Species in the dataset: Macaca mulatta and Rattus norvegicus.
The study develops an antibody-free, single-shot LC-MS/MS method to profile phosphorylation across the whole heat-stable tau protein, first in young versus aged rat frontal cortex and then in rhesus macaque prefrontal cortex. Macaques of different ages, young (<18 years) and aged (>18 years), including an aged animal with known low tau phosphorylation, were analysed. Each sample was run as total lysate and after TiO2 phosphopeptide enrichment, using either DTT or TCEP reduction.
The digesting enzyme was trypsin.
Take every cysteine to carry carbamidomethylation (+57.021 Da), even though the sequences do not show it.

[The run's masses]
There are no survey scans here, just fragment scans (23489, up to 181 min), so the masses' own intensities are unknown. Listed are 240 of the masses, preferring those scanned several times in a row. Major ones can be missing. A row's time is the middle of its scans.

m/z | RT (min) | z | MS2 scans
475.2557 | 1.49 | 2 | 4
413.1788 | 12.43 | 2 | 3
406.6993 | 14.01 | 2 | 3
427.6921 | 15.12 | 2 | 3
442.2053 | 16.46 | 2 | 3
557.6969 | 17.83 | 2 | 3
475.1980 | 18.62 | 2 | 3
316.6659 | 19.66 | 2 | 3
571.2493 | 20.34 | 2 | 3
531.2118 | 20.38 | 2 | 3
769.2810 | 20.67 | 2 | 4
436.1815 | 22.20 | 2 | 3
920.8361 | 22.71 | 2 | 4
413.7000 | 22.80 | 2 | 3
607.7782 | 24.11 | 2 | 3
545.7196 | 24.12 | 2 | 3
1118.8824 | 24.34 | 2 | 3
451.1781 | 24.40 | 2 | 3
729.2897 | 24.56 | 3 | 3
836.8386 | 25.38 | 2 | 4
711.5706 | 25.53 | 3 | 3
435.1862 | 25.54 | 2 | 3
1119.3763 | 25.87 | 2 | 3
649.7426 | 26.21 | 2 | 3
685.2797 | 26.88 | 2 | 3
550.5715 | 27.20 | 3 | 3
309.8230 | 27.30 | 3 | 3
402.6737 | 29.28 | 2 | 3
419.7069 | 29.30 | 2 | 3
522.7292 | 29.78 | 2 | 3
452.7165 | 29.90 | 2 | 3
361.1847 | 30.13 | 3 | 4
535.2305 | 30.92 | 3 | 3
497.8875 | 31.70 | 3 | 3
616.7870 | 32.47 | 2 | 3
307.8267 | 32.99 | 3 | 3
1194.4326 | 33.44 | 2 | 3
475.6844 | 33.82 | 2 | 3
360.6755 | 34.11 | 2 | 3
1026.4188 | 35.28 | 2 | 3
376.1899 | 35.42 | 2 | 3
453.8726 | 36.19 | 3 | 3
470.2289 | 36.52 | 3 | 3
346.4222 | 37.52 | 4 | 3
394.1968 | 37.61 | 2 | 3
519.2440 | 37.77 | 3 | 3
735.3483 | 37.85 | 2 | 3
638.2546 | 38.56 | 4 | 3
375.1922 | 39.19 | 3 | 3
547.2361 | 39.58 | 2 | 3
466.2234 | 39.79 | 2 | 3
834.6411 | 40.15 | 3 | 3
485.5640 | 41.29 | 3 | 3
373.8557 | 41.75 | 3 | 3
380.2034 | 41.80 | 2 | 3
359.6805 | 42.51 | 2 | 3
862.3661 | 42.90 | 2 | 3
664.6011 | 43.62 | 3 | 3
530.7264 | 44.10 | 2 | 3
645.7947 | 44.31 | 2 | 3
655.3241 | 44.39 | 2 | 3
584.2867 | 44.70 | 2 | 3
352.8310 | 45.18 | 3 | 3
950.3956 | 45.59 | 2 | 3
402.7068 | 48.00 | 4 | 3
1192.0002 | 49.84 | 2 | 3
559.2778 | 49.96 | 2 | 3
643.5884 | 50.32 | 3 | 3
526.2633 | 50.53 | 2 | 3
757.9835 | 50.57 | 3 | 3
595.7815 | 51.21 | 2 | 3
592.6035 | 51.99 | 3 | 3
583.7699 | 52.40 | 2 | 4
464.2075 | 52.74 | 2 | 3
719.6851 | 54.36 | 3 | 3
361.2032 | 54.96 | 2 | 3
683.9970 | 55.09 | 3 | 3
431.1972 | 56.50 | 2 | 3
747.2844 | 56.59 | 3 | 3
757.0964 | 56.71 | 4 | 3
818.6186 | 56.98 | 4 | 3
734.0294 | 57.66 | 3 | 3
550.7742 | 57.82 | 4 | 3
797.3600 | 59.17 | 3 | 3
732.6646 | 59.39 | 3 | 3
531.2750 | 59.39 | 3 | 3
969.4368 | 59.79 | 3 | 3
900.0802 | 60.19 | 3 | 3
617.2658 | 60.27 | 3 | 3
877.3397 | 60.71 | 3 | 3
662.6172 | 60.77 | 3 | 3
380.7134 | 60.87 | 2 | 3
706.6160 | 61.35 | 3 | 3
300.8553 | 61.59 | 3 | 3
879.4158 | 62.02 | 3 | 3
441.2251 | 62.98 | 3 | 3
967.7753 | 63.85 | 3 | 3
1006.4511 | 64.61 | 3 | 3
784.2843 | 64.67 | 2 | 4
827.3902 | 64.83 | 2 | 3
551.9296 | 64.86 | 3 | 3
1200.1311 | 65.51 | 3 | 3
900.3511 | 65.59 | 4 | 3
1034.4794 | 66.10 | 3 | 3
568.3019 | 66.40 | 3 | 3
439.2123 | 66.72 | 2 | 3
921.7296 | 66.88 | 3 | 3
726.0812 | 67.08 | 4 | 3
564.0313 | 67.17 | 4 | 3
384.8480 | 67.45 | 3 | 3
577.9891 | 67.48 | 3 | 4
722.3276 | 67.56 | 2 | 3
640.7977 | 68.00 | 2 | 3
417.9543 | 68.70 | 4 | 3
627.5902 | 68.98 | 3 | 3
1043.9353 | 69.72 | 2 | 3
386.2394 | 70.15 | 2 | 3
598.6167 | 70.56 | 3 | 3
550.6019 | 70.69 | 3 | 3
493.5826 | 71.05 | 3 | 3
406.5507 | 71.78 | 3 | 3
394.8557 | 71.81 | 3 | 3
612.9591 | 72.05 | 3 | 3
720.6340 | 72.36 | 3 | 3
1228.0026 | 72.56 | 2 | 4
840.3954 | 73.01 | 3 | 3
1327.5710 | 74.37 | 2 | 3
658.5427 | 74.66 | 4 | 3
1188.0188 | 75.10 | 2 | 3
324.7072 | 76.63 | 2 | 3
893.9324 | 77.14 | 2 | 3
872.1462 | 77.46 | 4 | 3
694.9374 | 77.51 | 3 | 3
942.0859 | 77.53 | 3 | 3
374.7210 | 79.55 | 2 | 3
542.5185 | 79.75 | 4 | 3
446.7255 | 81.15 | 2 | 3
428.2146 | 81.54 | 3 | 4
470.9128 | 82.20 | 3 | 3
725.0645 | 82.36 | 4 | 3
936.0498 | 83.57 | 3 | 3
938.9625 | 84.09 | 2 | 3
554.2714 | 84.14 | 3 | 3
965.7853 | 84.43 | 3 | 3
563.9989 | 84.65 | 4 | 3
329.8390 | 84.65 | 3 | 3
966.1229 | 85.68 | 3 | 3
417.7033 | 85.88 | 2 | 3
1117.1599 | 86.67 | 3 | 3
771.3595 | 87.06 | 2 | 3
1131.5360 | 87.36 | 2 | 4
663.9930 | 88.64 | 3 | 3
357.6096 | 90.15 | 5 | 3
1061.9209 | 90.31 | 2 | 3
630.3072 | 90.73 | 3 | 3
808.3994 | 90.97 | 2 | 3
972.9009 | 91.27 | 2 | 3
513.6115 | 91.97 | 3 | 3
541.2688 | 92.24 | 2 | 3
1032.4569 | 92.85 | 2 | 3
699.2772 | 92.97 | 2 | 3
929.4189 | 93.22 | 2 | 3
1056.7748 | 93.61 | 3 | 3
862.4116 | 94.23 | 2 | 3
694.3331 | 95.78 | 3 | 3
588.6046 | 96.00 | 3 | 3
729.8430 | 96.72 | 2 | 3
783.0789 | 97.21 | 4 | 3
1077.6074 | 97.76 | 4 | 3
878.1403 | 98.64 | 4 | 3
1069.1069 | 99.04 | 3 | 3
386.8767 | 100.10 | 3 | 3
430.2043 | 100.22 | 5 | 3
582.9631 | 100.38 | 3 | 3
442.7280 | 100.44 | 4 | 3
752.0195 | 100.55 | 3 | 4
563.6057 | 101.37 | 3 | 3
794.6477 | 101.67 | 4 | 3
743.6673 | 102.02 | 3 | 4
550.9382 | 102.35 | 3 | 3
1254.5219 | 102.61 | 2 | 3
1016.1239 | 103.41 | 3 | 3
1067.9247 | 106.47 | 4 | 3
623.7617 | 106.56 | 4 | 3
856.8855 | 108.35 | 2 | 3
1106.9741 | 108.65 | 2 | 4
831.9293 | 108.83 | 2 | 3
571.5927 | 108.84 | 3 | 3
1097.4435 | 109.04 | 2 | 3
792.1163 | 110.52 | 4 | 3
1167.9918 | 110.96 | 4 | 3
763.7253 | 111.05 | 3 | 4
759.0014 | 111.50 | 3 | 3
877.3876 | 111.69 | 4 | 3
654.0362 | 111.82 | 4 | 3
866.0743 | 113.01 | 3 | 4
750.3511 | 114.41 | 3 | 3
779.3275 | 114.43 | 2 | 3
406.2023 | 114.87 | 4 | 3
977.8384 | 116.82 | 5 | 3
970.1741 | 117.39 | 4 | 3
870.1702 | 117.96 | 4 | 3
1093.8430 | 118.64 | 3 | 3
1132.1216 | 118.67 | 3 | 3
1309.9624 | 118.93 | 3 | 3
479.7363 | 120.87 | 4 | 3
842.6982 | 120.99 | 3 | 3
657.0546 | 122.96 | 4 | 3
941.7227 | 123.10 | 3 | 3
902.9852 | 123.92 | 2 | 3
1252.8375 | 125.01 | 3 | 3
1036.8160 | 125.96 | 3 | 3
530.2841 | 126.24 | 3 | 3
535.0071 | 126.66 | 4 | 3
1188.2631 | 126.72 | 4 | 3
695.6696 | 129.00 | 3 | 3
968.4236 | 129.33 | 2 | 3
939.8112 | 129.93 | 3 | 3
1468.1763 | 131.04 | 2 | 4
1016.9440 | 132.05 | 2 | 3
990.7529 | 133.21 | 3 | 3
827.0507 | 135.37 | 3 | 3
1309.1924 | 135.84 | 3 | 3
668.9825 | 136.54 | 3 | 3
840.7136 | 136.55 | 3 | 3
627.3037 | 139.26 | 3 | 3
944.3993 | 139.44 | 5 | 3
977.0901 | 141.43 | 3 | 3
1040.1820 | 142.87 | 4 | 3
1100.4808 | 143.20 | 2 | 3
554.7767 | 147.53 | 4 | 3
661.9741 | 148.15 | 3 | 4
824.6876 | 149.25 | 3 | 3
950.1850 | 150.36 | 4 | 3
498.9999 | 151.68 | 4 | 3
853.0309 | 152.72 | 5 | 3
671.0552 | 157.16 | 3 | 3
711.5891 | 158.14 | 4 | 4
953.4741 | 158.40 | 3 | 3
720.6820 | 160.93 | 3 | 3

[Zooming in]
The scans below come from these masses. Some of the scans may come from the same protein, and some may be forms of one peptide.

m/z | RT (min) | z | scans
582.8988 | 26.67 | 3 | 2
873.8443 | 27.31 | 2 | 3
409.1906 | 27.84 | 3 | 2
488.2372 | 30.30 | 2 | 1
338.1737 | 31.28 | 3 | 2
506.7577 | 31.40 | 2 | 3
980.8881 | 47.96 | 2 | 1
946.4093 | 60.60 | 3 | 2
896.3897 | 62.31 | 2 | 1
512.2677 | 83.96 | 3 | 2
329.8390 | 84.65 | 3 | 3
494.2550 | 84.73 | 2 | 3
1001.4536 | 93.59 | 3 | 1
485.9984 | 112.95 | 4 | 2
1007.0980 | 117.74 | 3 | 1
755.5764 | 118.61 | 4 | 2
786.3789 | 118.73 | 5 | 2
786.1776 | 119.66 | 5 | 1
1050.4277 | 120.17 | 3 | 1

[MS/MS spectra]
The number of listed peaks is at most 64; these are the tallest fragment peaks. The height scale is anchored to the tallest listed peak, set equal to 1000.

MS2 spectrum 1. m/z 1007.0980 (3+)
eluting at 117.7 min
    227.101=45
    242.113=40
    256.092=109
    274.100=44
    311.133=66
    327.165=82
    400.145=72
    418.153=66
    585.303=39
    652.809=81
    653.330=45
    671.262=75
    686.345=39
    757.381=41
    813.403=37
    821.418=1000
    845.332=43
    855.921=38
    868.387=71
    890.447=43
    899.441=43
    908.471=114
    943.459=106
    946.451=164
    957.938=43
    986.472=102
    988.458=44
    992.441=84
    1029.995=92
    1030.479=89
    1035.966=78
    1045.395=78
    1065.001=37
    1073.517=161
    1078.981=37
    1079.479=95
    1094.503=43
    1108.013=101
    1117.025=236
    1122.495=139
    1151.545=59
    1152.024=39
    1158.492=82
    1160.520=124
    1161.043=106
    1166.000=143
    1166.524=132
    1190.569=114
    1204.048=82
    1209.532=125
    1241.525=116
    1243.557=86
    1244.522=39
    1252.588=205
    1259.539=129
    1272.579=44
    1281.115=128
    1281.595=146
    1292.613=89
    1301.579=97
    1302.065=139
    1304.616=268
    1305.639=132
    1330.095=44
Fragment ions: y13++ = 821.418, y20-H3PO4++ = 1117.025, y23-H3PO4++ = 1252.588, y7 = 946.451, y19-H3PO4++ = 1073.517, y20++ = 1166.000, y19++ = 1122.495, y24-H3PO4++ = 1281.115, y21++ = 1209.532, y21-H3PO4++ = 1160.520, y9 = 1190.569, b3-H2O = 256.092, y17-H3PO4++ = 986.472, y23++ = 1301.579, y18-H3PO4++ = 1029.995, y22-H3PO4++ = 1204.048, b23-H2O++ = 1158.492, b8-H2O = 671.262, b5-H2O = 400.145, b5 = 418.153, b3 = 274.100, y24++ = 1330.095, b10-H2O = 845.332, y15-H3PO4++ = 899.441, internal SGP = 242.113, y5 = 686.345, y22-NH3++ = 1244.522, y14-H3PO4++ = 855.921, y18++ = 1078.981
Best hit: ASDSGPSSSSSSSSS[Phospho]PPRTPFPYITCHR
Confidence: probable, 95%
Source protein: Drebrin (DBN1, F6WFH5)

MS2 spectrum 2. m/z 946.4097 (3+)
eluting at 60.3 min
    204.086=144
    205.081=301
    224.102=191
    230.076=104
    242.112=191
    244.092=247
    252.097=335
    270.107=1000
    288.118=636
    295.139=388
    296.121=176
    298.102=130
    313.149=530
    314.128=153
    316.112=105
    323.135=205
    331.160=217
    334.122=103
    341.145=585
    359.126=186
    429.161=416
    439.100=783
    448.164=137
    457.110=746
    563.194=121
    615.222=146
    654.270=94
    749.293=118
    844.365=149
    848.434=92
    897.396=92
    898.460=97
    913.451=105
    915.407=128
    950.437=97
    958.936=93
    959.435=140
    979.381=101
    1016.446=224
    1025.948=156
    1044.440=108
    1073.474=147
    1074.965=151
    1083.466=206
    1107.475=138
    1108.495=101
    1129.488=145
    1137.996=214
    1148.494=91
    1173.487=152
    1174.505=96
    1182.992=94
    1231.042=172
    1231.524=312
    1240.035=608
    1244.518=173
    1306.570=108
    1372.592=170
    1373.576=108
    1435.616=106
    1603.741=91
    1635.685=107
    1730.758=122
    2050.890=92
Fragment ions: b3-H2O = 270.107, b3 = 288.118, y23++ = 1240.035, b4-H2O = 341.145, internal PSEN[Deamidated] = 429.161, y23-NH3++ = 1231.524, y2 = 205.081, internal NE = 244.092, b22++ = 1137.996, y20++ = 1083.466, y23-H2O++ = 1231.042, y19++ = 1025.948, y20-NH3++ = 1074.965, internal PSEN[Deamidated]GE = 615.222, b22-NH3++ = 1129.488, y10 = 1107.475, y4 = 448.164, y5 = 563.194, y7 = 749.293, y12 = 1306.570, y15 = 1635.685, y13 = 1435.616, y3-H2O = 316.112, internal DN = 230.076, y3 = 334.122, y9 = 979.381, b7-H2O = 654.270, y22-NH3++ = 1182.992, y19 = 2050.890
Best hit: EGTAPSEN[Deamidated]GETKAEEAQKTESVDNEGE
Confidence: confident, 98%
Source protein: a variant or close relative of High mobility group nucleosome-binding domain-containing protein 3 (HMGN3, A0A1D5QS05)

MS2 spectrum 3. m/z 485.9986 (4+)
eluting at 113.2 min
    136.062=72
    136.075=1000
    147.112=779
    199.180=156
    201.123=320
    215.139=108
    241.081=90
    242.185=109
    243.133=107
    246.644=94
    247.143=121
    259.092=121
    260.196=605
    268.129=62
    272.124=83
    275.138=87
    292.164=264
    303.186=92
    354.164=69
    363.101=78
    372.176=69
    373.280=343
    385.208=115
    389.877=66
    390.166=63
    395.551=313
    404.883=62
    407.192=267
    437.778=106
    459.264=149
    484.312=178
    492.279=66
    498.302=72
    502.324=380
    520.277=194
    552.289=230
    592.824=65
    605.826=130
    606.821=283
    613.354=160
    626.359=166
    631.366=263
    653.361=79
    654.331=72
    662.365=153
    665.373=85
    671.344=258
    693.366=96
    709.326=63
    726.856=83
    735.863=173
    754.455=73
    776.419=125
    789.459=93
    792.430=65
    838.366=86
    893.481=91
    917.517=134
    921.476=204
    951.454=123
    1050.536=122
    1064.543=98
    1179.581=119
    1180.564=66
Fragment ions: imm(Y) = 136.075, y1 = 147.112, y2 = 260.196, y4 = 502.324, y3 = 373.280, b10-H3PO4++ = 606.821, b3 = 407.192, b2 = 292.164, y5 = 631.366, b11-H3PO4++ = 671.344, b4 = 520.277, y4-H2O = 484.312, b12-H3PO4++ = 735.863, y5-H2O = 613.354, y11-H3PO4++ = 662.365, b7++ = 459.264, b7 = 917.517, y10-H3PO4++ = 605.826, y13-H3PO4++ = 776.419, internal EE = 259.092, y2-H2O = 242.185, internal EI-CO = 215.139, internal EI = 243.133, b6 = 789.459, internal EE-H2O = 241.081, b2-NH3 = 275.138, internal DIIR = 498.302, internal EEI-H2O = 354.164, internal EEI = 372.176, a4 = 492.279, b3-NH3 = 390.166
Best hit: YKDIIRQPS[Phospho]EEEIIK
Confidence: confident, 99%
Source protein: Astrocytic phosphoprotein PEA-15 (Pea15, Q5U318, Rattus norvegicus)

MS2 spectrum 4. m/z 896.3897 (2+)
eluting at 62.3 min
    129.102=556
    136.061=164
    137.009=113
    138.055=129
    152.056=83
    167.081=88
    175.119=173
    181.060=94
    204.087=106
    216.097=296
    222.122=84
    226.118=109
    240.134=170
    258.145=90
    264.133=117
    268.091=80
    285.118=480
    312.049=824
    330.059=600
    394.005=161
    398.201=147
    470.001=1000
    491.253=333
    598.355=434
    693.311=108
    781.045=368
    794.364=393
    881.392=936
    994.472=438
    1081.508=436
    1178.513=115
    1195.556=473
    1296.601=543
Fragment ions: y8 = 881.392, y12 = 1296.601, b3-H3PO4 = 285.118, y11 = 1195.556, y9 = 994.472, y10 = 1081.508, y7 = 794.364, y4 = 491.253, b2 = 216.097, y1 = 175.119, b4-H3PO4 = 398.201, y11-NH3 = 1178.513, y6 = 693.311
Best hit: SQS[Phospho]LTNSLSTSDTSQR
Confidence: probable, 95%
Also possible: S[Phospho]QSLTNSLSTSDTSQR (unlikely, 5%)
Too few site-determining ions to place the modification firmly.
Source protein: Synapsin III (SYN3, F7HFD1)

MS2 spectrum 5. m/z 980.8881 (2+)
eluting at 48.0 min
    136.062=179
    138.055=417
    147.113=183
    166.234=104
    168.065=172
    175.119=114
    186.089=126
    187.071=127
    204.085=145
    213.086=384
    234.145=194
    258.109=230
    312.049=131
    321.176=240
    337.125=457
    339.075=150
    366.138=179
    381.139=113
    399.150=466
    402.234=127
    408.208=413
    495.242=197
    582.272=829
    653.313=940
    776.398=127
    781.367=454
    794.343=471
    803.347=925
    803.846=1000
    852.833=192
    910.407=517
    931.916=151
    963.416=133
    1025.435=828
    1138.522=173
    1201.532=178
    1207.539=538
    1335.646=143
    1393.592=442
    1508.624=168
Fragment ions: y16-H3PO4++ isotope = 803.846, y7 = 653.313, y16-H3PO4++ = 803.347, y6 = 582.272, y10 = 1025.435, y12-H3PO4 = 1207.539, y9 = 910.407, internal GEPD = 399.150, y8 = 781.367, y14-H3PO4 = 1393.592, y4 = 408.208, internal PD = 213.086, y3 = 321.176, b3 = 258.109, y5 = 495.242, y2 = 234.145, y1 = 147.113, y11 = 1138.522, y15-H3PO4 = 1508.624, internal GE = 187.071
Best hit: AGEPDGES[Phospho]LDEQASSSSSK
Confidence: confident, 99%
Source protein: CDC42 effector protein 4 (CDC42EP4, F7F354)

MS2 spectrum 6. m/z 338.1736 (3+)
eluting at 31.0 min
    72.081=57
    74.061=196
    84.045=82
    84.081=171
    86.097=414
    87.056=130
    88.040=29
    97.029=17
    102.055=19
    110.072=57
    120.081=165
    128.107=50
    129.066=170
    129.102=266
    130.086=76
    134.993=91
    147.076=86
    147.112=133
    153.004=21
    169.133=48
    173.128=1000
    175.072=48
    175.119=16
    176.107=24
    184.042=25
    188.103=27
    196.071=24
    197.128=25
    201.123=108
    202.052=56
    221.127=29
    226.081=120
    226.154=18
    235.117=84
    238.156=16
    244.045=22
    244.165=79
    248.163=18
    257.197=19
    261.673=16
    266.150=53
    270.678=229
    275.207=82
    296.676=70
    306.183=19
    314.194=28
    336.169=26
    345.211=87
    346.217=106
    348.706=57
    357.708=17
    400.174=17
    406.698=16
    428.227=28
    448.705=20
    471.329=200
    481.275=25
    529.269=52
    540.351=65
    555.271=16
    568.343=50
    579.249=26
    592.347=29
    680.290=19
Fragment ions: a2 = 173.128, imm(L/I) = 86.097, y1-H2O = 129.102, y5-H3PO4++ = 270.678, y4 = 471.329, y1++ = 74.061, imm(K-NH3) = 84.081, y1 = 147.112, b2 = 201.123, internal SS-CO = 147.076, y2 = 275.207, y1-NH3 = 130.086, y5-H3PO4 = 540.351, imm(V) = 72.081, internal SS = 175.072, internal PV-CO = 169.133, y6-H3PO4++ = 314.194, internal PV = 197.128, y2-H2O = 257.197, y7-H3PO4++ = 357.708, y7++ = 406.698
Best hit: SLSSS[Phospho]PVKK
Confidence: probable, 90%
Source protein: CDC42 effector protein 4 (CDC42EP4, F7F354)

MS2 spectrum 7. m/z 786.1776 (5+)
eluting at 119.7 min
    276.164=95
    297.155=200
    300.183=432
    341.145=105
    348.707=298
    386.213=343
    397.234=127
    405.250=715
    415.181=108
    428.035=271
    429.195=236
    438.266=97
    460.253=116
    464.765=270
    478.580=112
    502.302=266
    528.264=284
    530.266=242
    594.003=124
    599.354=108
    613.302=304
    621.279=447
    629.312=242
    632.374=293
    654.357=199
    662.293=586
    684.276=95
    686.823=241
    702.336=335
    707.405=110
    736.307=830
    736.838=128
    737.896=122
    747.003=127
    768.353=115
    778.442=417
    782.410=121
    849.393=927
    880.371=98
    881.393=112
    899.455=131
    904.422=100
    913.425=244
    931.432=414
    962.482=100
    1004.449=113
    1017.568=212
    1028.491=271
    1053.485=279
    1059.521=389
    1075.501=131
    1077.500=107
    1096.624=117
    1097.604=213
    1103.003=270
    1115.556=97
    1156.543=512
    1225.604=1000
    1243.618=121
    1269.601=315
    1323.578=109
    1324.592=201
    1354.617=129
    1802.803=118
Fragment ions: y11-H3PO4 = 1225.604, y7 = 849.393, y6 = 736.307, internal PPPL = 405.250, y11++ = 662.293, y5 = 621.279, b9 = 931.432, y9 = 1059.521, y11-H3PO4++ = 613.302, b5 = 528.264, y19-H3PO4++ = 1053.485, b10 = 1028.491, internal PPPLP = 502.302, b9-H2O = 913.425, b6 = 629.312, y9++ = 530.266, b4 = 429.195, internal PAQ = 297.155, internal PPPPA = 460.253, y11 = 1323.578, internal PPPLPP = 599.354, y8 = 962.482, y2 = 276.164
Best hit: ALDEVTSSQPPPLPPPPPPAQETQEPS[Phospho]PILDSEETR
Confidence: probable, 90%
Source protein: Drebrin (DBN1, F6WFH5)

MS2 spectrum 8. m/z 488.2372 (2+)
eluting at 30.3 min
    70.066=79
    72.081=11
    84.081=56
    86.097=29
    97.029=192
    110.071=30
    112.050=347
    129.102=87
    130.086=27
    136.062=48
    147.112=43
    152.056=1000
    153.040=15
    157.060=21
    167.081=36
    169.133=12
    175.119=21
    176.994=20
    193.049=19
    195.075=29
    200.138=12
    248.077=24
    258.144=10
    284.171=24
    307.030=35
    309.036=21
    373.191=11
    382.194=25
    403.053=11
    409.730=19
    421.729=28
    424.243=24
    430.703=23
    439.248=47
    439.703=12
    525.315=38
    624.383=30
Fragment ions: y1-H2O = 129.102, imm(P) = 70.066, imm(K-NH3) = 84.081, p-H3PO4++ = 439.248, y1 = 147.112, y4 = 525.315, imm(H) = 110.071, y5 = 624.383, imm(L/I) = 86.097, y1-NH3 = 130.086, y2 = 284.171, b2-H3PO4 = 157.060, imm(V) = 72.081
Best hit: SS[Phospho]PVLQHK
Confidence: possible, 55%
Also possible: S[Phospho]SPVLQHK (possible, 45%)
Too few site-determining ions to place the modification firmly.
Source protein: Coiled-coil domain containing 88A (CCDC88A, A0A1D5RJS9)

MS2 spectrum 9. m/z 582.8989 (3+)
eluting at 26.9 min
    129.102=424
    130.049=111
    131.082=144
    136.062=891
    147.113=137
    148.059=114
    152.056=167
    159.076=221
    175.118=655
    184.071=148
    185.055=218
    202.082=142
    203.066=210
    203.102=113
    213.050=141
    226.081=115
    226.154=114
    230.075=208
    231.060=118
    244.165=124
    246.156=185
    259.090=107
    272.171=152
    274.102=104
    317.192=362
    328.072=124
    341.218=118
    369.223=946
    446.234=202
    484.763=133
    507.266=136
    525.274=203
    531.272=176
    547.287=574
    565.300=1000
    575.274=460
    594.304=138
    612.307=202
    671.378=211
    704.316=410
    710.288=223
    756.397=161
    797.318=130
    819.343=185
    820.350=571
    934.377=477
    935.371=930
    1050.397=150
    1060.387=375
Fragment ions: y3 = 369.223, y1 = 175.118, y6 = 710.288, b2 = 159.076, y5-H3PO4 = 525.274, y6-H3PO4 = 612.307, y2 = 272.171, a2 = 131.082, y7 = 797.318, b3 = 274.102
Best hit: ASDSGPSSSSSSSSS[Phospho]PPR
Confidence: likely, 80%
Also possible: ASDSGPSSSSSSSS[Phospho]SPPR (unlikely, 10%)
Too few site-determining ions to place the modification firmly.
Source protein: Drebrin (DBN1, F6WFH5)
Likely co-fragmented peptide: NDDDEEEAAR, 2+, precursor 582.23. Ions: b2 = 230.075, y2 = 246.156, y3 = 317.192, y4 = 446.234, y5 = 575.274, y6 = 704.316, y7 = 819.343, y8 = 934.377

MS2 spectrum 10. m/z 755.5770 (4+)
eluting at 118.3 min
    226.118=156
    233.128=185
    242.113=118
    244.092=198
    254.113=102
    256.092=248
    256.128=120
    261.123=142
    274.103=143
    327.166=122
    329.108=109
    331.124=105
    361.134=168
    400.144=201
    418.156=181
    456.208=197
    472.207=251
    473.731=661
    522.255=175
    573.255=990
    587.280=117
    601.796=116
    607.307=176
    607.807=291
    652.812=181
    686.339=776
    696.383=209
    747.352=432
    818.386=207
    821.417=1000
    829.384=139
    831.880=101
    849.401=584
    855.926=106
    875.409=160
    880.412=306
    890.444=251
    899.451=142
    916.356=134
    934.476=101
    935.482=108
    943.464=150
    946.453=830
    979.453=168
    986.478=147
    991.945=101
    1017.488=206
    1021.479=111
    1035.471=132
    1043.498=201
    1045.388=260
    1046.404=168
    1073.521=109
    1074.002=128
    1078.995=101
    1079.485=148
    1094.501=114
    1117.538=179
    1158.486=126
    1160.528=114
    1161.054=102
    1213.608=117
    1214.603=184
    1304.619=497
The same neutral mass as scan 1, at another charge. Shared peaks include scan 1's b3, b5, y5, y7 and y13++.
Fragment ions: y13++ = 821.417, y4 = 573.255, y7 = 946.453, y5 = 686.339, y7++ = 473.731, y6 = 849.401, y3 = 472.207, b3-H2O = 256.092, internal PPRTPF = 696.383, b5-H2O = 400.144, internal PY-CO = 233.128, b5 = 418.156, b4 = 361.134, y17-H3PO4++ = 986.478, b3 = 274.103, y15-H3PO4++ = 899.451, internal PY = 261.123, y17++ = 1035.471, internal SGP = 242.113, y9-NH3++ = 587.280, y14-H3PO4++ = 855.926, y16++ = 991.945
Best hit: ASDSGPSSSSSSSSS[Phospho]PPRTPFPYITCHR
Confidence: probable, 95%
Source protein: Drebrin (DBN1, F6WFH5)

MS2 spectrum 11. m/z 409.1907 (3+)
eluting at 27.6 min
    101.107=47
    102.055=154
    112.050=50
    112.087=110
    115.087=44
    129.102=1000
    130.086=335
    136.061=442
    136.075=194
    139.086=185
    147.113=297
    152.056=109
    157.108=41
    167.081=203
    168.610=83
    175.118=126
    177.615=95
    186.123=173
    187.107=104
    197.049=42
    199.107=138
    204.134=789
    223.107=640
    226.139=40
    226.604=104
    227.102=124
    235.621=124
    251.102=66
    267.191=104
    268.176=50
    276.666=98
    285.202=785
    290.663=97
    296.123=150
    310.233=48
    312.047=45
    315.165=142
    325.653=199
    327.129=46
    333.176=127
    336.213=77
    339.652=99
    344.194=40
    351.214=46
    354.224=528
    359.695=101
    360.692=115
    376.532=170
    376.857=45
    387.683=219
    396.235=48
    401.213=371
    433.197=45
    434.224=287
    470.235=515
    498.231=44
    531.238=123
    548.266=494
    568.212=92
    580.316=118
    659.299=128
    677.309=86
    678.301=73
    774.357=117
Fragment ions: y1-H2O = 129.102, y2 = 204.134, b2 = 285.202, b3-H3PO4 = 354.224, y5 = 548.266, y1-NH3 = 130.086, y1 = 147.113, y4 = 434.224, y7++ = 387.683, y2-H2O = 186.123, p-H3PO4+++ = 376.532, imm(E) = 102.055, y3-H2O = 315.165, internal PE-CO = 199.107, y6-H2O = 659.299, y3 = 333.176, internal PE = 227.102, b4-H2O = 531.238, b5-H3PO4 = 580.316, y7 = 774.357, imm(R-NH3) = 112.087, y2-NH3 = 187.107, b3++ = 226.604, b2-H2O = 267.191, b5++ = 339.652, b5-H3PO4++ = 290.663, b3-H3PO4++ = 177.615, y6 = 677.309, b5 = 678.301, b2-NH3 = 268.176, imm(K) = 101.107, b4-H3PO4++ = 226.139
Best hit: RKS[Phospho]PENTEGK
Confidence: confident, 99%
Source protein: High mobility group nucleosome-binding domain-containing protein 3 (HMGN3, A0A1D5QS05)

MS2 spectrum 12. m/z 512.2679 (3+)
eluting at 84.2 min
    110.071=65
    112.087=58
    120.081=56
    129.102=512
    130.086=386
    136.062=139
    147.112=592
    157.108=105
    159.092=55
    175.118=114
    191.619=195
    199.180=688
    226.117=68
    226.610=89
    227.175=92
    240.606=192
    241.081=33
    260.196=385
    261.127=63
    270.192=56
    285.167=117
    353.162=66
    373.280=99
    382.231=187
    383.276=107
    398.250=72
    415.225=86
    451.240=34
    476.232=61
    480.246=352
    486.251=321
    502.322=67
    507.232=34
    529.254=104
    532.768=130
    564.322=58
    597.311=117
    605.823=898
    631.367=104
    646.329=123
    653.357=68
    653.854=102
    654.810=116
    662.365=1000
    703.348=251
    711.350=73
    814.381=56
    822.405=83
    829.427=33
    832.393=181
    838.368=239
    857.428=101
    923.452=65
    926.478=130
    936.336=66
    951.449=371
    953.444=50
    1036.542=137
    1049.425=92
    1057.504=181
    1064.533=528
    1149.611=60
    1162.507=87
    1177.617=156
Compared with scan 3, the neutral mass is about 406.18 Da lighter. Recurring here: that scan's y1, y2, y3, y4 and y5. Moved by the same mass: scan 3's b6 to 383.276 (b3 here).
Fragment ions: y11-H3PO4++ = 662.365, y10-H3PO4++ = 605.823, a2 = 199.180, y1 = 147.112, b9-H3PO4 = 1064.533, y1-H2O = 129.102, y1-NH3 = 130.086, y2 = 260.196, b10-H3PO4 = 1177.617, y8-H3PO4 = 926.478, b9-H3PO4++ = 532.768, internal RQ = 285.167, y10++ = 654.810, b3 = 383.276, y5 = 631.367, y3 = 373.280, b2 = 227.175, b9 = 1162.507, y11++ = 711.350, internal IRQ = 398.250, internal QP = 226.117, y4 = 502.322, imm(R-NH3) = 112.087, internal IR = 270.192, y7-H3PO4 = 829.427
Best hit: IIRQPS[Phospho]EEEIIK
Confidence: confident, 99%
Source protein: Astrocytic phosphoprotein PEA-15 (Pea15, Q5U318, Rattus norvegicus)

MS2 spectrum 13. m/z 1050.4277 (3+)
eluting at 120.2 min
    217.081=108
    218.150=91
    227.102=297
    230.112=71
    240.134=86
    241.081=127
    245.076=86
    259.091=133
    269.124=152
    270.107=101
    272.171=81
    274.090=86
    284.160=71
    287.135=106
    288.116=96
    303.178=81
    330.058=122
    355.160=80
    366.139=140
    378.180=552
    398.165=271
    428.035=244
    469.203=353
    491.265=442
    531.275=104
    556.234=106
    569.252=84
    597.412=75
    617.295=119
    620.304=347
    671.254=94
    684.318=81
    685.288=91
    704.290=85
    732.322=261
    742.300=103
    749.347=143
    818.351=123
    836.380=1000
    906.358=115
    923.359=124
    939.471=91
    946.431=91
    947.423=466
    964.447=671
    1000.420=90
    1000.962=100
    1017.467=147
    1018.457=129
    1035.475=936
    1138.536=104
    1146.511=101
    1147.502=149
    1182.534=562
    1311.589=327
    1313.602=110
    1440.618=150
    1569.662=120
Fragment ions: y7 = 836.380, y9 = 1035.475, y8 = 964.447, y10 = 1182.534, y3 = 378.180, y8-NH3 = 947.423, y4 = 491.265, b5-H2O = 469.203, y5 = 620.304, y11 = 1311.589, b4-H2O = 398.165, y6-NH3 = 732.322, internal GTQ-H2O = 269.124, y12 = 1440.618, y9-H2O = 1017.467, y6 = 749.347, internal EE = 259.091, y9-NH3 = 1018.457, internal EE-H2O = 241.081, b9 = 923.359, y13 = 1569.662, b9-NH3 = 906.358, internal SE = 217.081, internal GTQ = 287.135, b6-H2O = 556.234, b8-H2O = 742.300, b3-H2O = 270.107, y19-H3PO4++ = 1146.511, b3 = 288.116, b7-H2O = 685.288, y2 = 218.150, y8-H2O = 946.431, internal TQ = 230.112
Best hit: EGTQASEGYFS[Phospho]QSQEEEFAQSEELCAK
Confidence: possible, 50%
Also possible: EGTQASEGYFSQS[Phospho]QEEEFAQSEELCAK (possible, 40%); EGTQAS[Phospho]EGYFSQSQEEEFAQSEELCAK (unlikely, 5%)
Too few site-determining ions to place the modification firmly.
Source protein: Drebrin (DBN1, F6WFH5)

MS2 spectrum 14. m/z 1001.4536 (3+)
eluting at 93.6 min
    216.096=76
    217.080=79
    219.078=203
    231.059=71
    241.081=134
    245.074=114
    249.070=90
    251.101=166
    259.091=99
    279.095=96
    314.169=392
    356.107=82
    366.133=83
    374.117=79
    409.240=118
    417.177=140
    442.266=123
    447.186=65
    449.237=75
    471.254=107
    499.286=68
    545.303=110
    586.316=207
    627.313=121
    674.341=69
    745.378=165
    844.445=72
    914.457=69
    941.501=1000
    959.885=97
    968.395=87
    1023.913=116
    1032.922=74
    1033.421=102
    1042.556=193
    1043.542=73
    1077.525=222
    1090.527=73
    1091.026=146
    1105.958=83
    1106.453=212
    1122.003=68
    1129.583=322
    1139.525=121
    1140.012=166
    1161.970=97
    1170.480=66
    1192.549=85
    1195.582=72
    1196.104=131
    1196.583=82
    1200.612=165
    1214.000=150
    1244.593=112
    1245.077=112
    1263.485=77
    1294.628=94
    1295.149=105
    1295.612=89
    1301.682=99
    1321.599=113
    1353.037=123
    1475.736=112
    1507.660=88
Fragment ions: y8 = 941.501, y10 = 1129.583, b2 = 219.078, y9 = 1042.556, y6 = 745.378, y11 = 1200.612, b4 = 417.177, y21-H3PO4++ = 1139.525, b6 = 627.313, internal PTPI = 409.240, y14 = 1475.736, y23-H3PO4++ = 1244.593, y4 = 545.303, y8++ = 471.254, y12 = 1301.682, y7 = 844.445, y5 = 674.341
Best hit: M[Oxidation]APTPIPTRS[Phospho]PS[Phospho]DSSTASTPVAEQIER
Confidence: unlikely, 30%
Also possible: M[Oxidation]APTPIPT[Phospho]RS[Phospho]PSDSSTASTPVAEQIER (unlikely, 20%); M[Oxidation]APTPIPTRS[Phospho]PSDS[Phospho]STASTPVAEQIER (unlikely, 10%); M[Oxidation]APTPIPTRS[Phospho]PSDSS[Phospho]TASTPVAEQIER (unlikely, 10%)
Too few site-determining ions to place the modification firmly.
Source protein: Drebrin (DBN1, F6WFH5), if the peptide is right

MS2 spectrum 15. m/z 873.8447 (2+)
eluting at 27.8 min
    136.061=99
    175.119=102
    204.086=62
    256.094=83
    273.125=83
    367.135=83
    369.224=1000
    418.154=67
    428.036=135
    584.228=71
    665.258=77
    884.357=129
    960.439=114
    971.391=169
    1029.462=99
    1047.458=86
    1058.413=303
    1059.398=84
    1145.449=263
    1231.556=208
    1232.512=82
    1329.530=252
Fragment ions: y3 = 369.224, y10 = 1058.413, y11 = 1145.449, y13 = 1329.530, y13-H3PO4 = 1231.556, y9 = 971.391, y8 = 884.357, y10-H3PO4 = 960.439, y1 = 175.119, y11-H3PO4 = 1047.458, b3-H2O = 256.094, y13++ = 665.258, b7-H2O = 584.228, b5 = 418.154
Best hit: ASDSGPSSSSSSSSS[Phospho]PPR
Confidence: possible, 60%
Also possible: ASDSGPSSSSSSS[Phospho]SSPPR (unlikely, 10%); ASDSGPSSSSSS[Phospho]SSSPPR (unlikely, 5%); ASDSGPSSSSSSSS[Phospho]SPPR (unlikely, 5%)
Too few site-determining ions to place the modification firmly.
Source protein: Drebrin (DBN1, F6WFH5)

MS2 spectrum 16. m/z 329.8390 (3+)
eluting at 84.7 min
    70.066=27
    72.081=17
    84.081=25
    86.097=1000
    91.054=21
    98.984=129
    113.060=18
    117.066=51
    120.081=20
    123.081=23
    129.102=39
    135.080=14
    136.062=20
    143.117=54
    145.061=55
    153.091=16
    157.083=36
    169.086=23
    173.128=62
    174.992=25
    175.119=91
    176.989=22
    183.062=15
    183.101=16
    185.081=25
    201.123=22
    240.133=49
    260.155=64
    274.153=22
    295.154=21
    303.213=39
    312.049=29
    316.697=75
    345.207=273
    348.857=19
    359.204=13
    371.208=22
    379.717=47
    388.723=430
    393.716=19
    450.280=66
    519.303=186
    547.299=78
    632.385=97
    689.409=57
Fragment ions: imm(L/I) = 86.097, y7-H3PO4++ = 388.723, y6-H3PO4++ = 345.207, y4-H3PO4 = 519.303, y5-H3PO4 = 632.385, y1 = 175.119, y5-H3PO4++ = 316.697, y3 = 450.280, y4-H3PO4++ = 260.155, a2 = 173.128, y6-H3PO4 = 689.409, internal SG = 145.061, internal SG-CO = 117.066, b3-H2O = 240.133, y2 = 303.213, imm(K-NH3) = 84.081, b2 = 201.123, imm(F) = 120.081
Best hit: LSGLS[Phospho]FKR
Confidence: confident, 99%
Source protein: MARCKS-related protein (MARCKSL1, F6RIS3)

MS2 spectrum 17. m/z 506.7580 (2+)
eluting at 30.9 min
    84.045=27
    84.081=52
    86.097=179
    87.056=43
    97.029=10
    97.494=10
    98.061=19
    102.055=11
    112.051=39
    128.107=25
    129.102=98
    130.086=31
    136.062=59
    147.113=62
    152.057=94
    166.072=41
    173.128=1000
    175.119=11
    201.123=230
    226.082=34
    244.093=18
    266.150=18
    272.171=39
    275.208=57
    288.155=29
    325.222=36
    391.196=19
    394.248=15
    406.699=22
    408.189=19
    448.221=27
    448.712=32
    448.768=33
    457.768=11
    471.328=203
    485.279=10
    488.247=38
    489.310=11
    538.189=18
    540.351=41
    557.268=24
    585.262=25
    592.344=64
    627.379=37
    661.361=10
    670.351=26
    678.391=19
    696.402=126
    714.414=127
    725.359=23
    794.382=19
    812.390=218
The same neutral mass as scan 6, at another charge and at about the same time. Recurring here: scan 6's b2, y1, y2, y4 and y7++.
Fragment ions: a2 = 173.128, b2 = 201.123, y7 = 812.390, y4 = 471.328, imm(L/I) = 86.097, y7-H3PO4 = 714.414, y1-H2O = 129.102, y1 = 147.113, y2 = 275.208, imm(K-NH3) = 84.081, y5-H3PO4 = 540.351, y6-H3PO4 = 627.379, internal PVK = 325.222, y1-NH3 = 130.086, b3 = 288.155, y6 = 725.359, y7++ = 406.699, y7-H2O = 794.382, p-H3PO4++ = 457.768
Best hit: SLSSS[Phospho]PVKK
Confidence: probable, 95%
Source protein: CDC42 effector protein 4 (CDC42EP4, F7F354)

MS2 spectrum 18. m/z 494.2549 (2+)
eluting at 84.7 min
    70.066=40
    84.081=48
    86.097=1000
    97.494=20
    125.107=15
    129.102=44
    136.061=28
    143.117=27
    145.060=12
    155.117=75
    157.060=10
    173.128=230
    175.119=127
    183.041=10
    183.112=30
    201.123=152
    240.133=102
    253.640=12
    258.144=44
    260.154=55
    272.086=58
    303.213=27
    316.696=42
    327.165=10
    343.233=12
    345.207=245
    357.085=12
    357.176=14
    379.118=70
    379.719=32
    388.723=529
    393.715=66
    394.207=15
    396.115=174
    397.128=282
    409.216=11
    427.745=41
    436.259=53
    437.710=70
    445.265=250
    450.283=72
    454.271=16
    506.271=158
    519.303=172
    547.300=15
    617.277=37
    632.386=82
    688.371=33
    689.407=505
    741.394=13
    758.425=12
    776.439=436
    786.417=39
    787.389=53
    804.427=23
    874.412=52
Same neutral mass as scan 16, in a different charge state and at about the same time. The peaks in common include that scan's b2, y1, y2 and y3.
Fragment ions: imm(L/I) = 86.097, y7-H3PO4++ = 388.723, y6-H3PO4 = 689.407, y7-H3PO4 = 776.439, p-H3PO4++ = 445.265, y6-H3PO4++ = 345.207, a2 = 173.128, y4-H3PO4 = 519.303, b2 = 201.123, y1 = 175.119, b3-H2O = 240.133, y5-H3PO4 = 632.386, y3 = 450.283, y7++ = 437.710, y4-H3PO4++ = 260.154, y6 = 787.389, y7 = 874.412, imm(K-NH3) = 84.081, b3 = 258.144, y5-H3PO4++ = 316.696, y4 = 617.277, b2-H2O = 183.112, y2 = 303.213, y5-NH3++ = 357.176, internal SG = 145.060
Best hit: LSGLS[Phospho]FKR
Confidence: confident, 99%
Source protein: MARCKS-related protein (MARCKSL1, F6RIS3)

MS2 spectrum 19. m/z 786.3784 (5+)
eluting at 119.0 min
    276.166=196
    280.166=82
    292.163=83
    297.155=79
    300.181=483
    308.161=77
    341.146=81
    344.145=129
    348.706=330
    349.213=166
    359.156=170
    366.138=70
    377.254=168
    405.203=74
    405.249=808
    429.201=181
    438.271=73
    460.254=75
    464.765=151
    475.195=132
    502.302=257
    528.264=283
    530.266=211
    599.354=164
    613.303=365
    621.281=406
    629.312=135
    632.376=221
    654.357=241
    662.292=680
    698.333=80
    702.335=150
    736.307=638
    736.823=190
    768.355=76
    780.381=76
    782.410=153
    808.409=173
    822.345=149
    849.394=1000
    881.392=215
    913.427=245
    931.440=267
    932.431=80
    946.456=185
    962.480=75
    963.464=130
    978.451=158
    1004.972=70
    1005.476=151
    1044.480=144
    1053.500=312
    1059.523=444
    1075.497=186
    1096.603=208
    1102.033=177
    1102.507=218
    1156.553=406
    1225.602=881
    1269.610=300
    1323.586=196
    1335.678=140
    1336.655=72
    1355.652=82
Fragment ions: y7 = 849.394, y11-H3PO4 = 1225.602, internal PPPL = 405.249, y11++ = 662.292, y6 = 736.307, y9 = 1059.523, y5 = 621.281, y11-H3PO4++ = 613.303, y19-H3PO4++ = 1053.500, b5 = 528.264, b9 = 931.440, internal PPPLP = 502.302, b9-H2O = 913.427, y9++ = 530.266, y2 = 276.166, y11 = 1323.586, b4 = 429.201, y20-H3PO4++ = 1102.033, internal QET = 359.156, internal PPPLPP = 599.354, y18-H3PO4++ isotope = 1005.476, b13 = 1335.678, b6 = 629.312, internal PS[Phospho]PI = 475.195, internal DEV = 344.145, internal PPP = 292.163, internal QET-H2O = 341.146, b7-H2O = 698.333, internal PAQ = 297.155, internal PPPPA = 460.254, y8 = 962.480, y3 = 405.203, y18-H3PO4++ = 1004.972
Best hit: ALDEVTSSQPPPLPPPPPPAQETQEPS[Phospho]PILDSEETR picked at isotope +1
Confidence: probable, 90%
Source protein: Drebrin (DBN1, F6WFH5)

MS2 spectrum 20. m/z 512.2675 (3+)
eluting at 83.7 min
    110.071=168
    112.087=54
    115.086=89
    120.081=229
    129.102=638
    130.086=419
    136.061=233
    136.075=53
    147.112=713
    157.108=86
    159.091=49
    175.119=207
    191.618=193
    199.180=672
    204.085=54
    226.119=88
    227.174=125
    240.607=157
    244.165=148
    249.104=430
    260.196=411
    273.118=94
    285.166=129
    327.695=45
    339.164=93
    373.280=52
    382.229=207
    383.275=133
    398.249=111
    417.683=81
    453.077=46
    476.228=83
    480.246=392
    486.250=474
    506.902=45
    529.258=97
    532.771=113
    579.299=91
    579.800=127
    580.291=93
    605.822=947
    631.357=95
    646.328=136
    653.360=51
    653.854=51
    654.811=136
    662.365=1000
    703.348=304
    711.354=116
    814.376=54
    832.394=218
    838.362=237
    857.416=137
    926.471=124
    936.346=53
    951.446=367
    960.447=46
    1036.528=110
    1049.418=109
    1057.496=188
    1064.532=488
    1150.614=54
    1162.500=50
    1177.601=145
The same precursor as scan 12. Shared peaks include scan 12's b3, b9, y1, y2, y3, y5, y10++ and y11++.
Fragment ions: y11-H3PO4++ = 662.365, y10-H3PO4++ = 605.822, y1 = 147.112, a2 = 199.180, y1-H2O = 129.102, b9-H3PO4 = 1064.532, y1-NH3 = 130.086, y2 = 260.196, y10++ = 654.811, b3 = 383.275, internal RQ = 285.166, b2 = 227.174, y8-H3PO4 = 926.471, y11++ = 711.354, b9-H3PO4++ = 532.771, internal IRQ = 398.249, y5 = 631.357, internal QP = 226.119, imm(R-NH3) = 112.087, y3 = 373.280, b9 = 1162.500
Best hit: IIRQPS[Phospho]EEEIIK
Confidence: confident, 99%
Source protein: Astrocytic phosphoprotein PEA-15 (Pea15, Q5U318, Rattus norvegicus)

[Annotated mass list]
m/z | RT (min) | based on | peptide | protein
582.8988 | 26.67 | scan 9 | ASDSGPSSSSSSSSS[Phospho]PPR (site uncertain) | DBN1
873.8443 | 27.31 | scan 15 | ASDSGPSSSSSSSSS[Phospho]PPR (site uncertain) | DBN1
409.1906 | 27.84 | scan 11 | RKS[Phospho]PENTEGK | HMGN3
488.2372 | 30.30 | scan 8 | SS[Phospho]PVLQHK (site uncertain) | CCDC88A
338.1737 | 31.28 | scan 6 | SLSSS[Phospho]PVKK | CDC42EP4
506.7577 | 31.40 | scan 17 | SLSSS[Phospho]PVKK | CDC42EP4
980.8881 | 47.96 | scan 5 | AGEPDGES[Phospho]LDEQASSSSSK | CDC42EP4
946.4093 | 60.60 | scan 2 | EGTAPSEN[Deamidated]GETKAEEAQKTESVDNEGE | a variant or close relative of HMGN3
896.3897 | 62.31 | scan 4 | SQS[Phospho]LTNSLSTSDTSQR (site uncertain) | SYN3
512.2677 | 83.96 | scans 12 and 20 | IIRQPS[Phospho]EEEIIK | Pea15
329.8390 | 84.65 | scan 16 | LSGLS[Phospho]FKR | MARCKSL1
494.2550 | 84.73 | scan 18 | LSGLS[Phospho]FKR | MARCKSL1
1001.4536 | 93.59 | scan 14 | M[Oxidation]APTPIPTRS[Phospho]PS[Phospho]DSSTASTPVAEQIER (only a guess) | DBN1, if the peptide is right
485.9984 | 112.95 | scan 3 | YKDIIRQPS[Phospho]EEEIIK | Pea15
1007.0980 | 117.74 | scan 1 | ASDSGPSSSSSSSSS[Phospho]PPRTPFPYITCHR | DBN1
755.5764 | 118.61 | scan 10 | ASDSGPSSSSSSSSS[Phospho]PPRTPFPYITCHR | DBN1
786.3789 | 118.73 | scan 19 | ALDEVTSSQPPPLPPPPPPAQETQEPS[Phospho]PILDSEETR picked at isotope +1 | DBN1
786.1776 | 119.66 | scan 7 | ALDEVTSSQPPPLPPPPPPAQETQEPS[Phospho]PILDSEETR | DBN1
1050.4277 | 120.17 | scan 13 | EGTQASEGYFS[Phospho]QSQEEEFAQSEELCAK (site uncertain) | DBN1

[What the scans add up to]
- Scans 1, 7, 9, 10, 13, 15 and 19: 4 peptides of Drebrin (DBN1, F6WFH5). These scans cover residues 328-355, 401-436 and 635-661 of its 695 residues. Scan 14 may belong here too.
- Scans 2 and 11: 2 peptides of High mobility group nucleosome-binding domain-containing protein 3 (HMGN3, A0A1D5QS05) or of its close relatives.
- Scans 3, 12 and 20: 2 peptides of Astrocytic phosphoprotein PEA-15 (Pea15, Q5U318, Rattus norvegicus). These scans cover residues 108-122 of its 130 residues.
- Scans 5, 6 and 17: 2 peptides of CDC42 effector protein 4 (CDC42EP4, F7F354). These scans cover residues 57-75 and 138-146 of its 356 residues.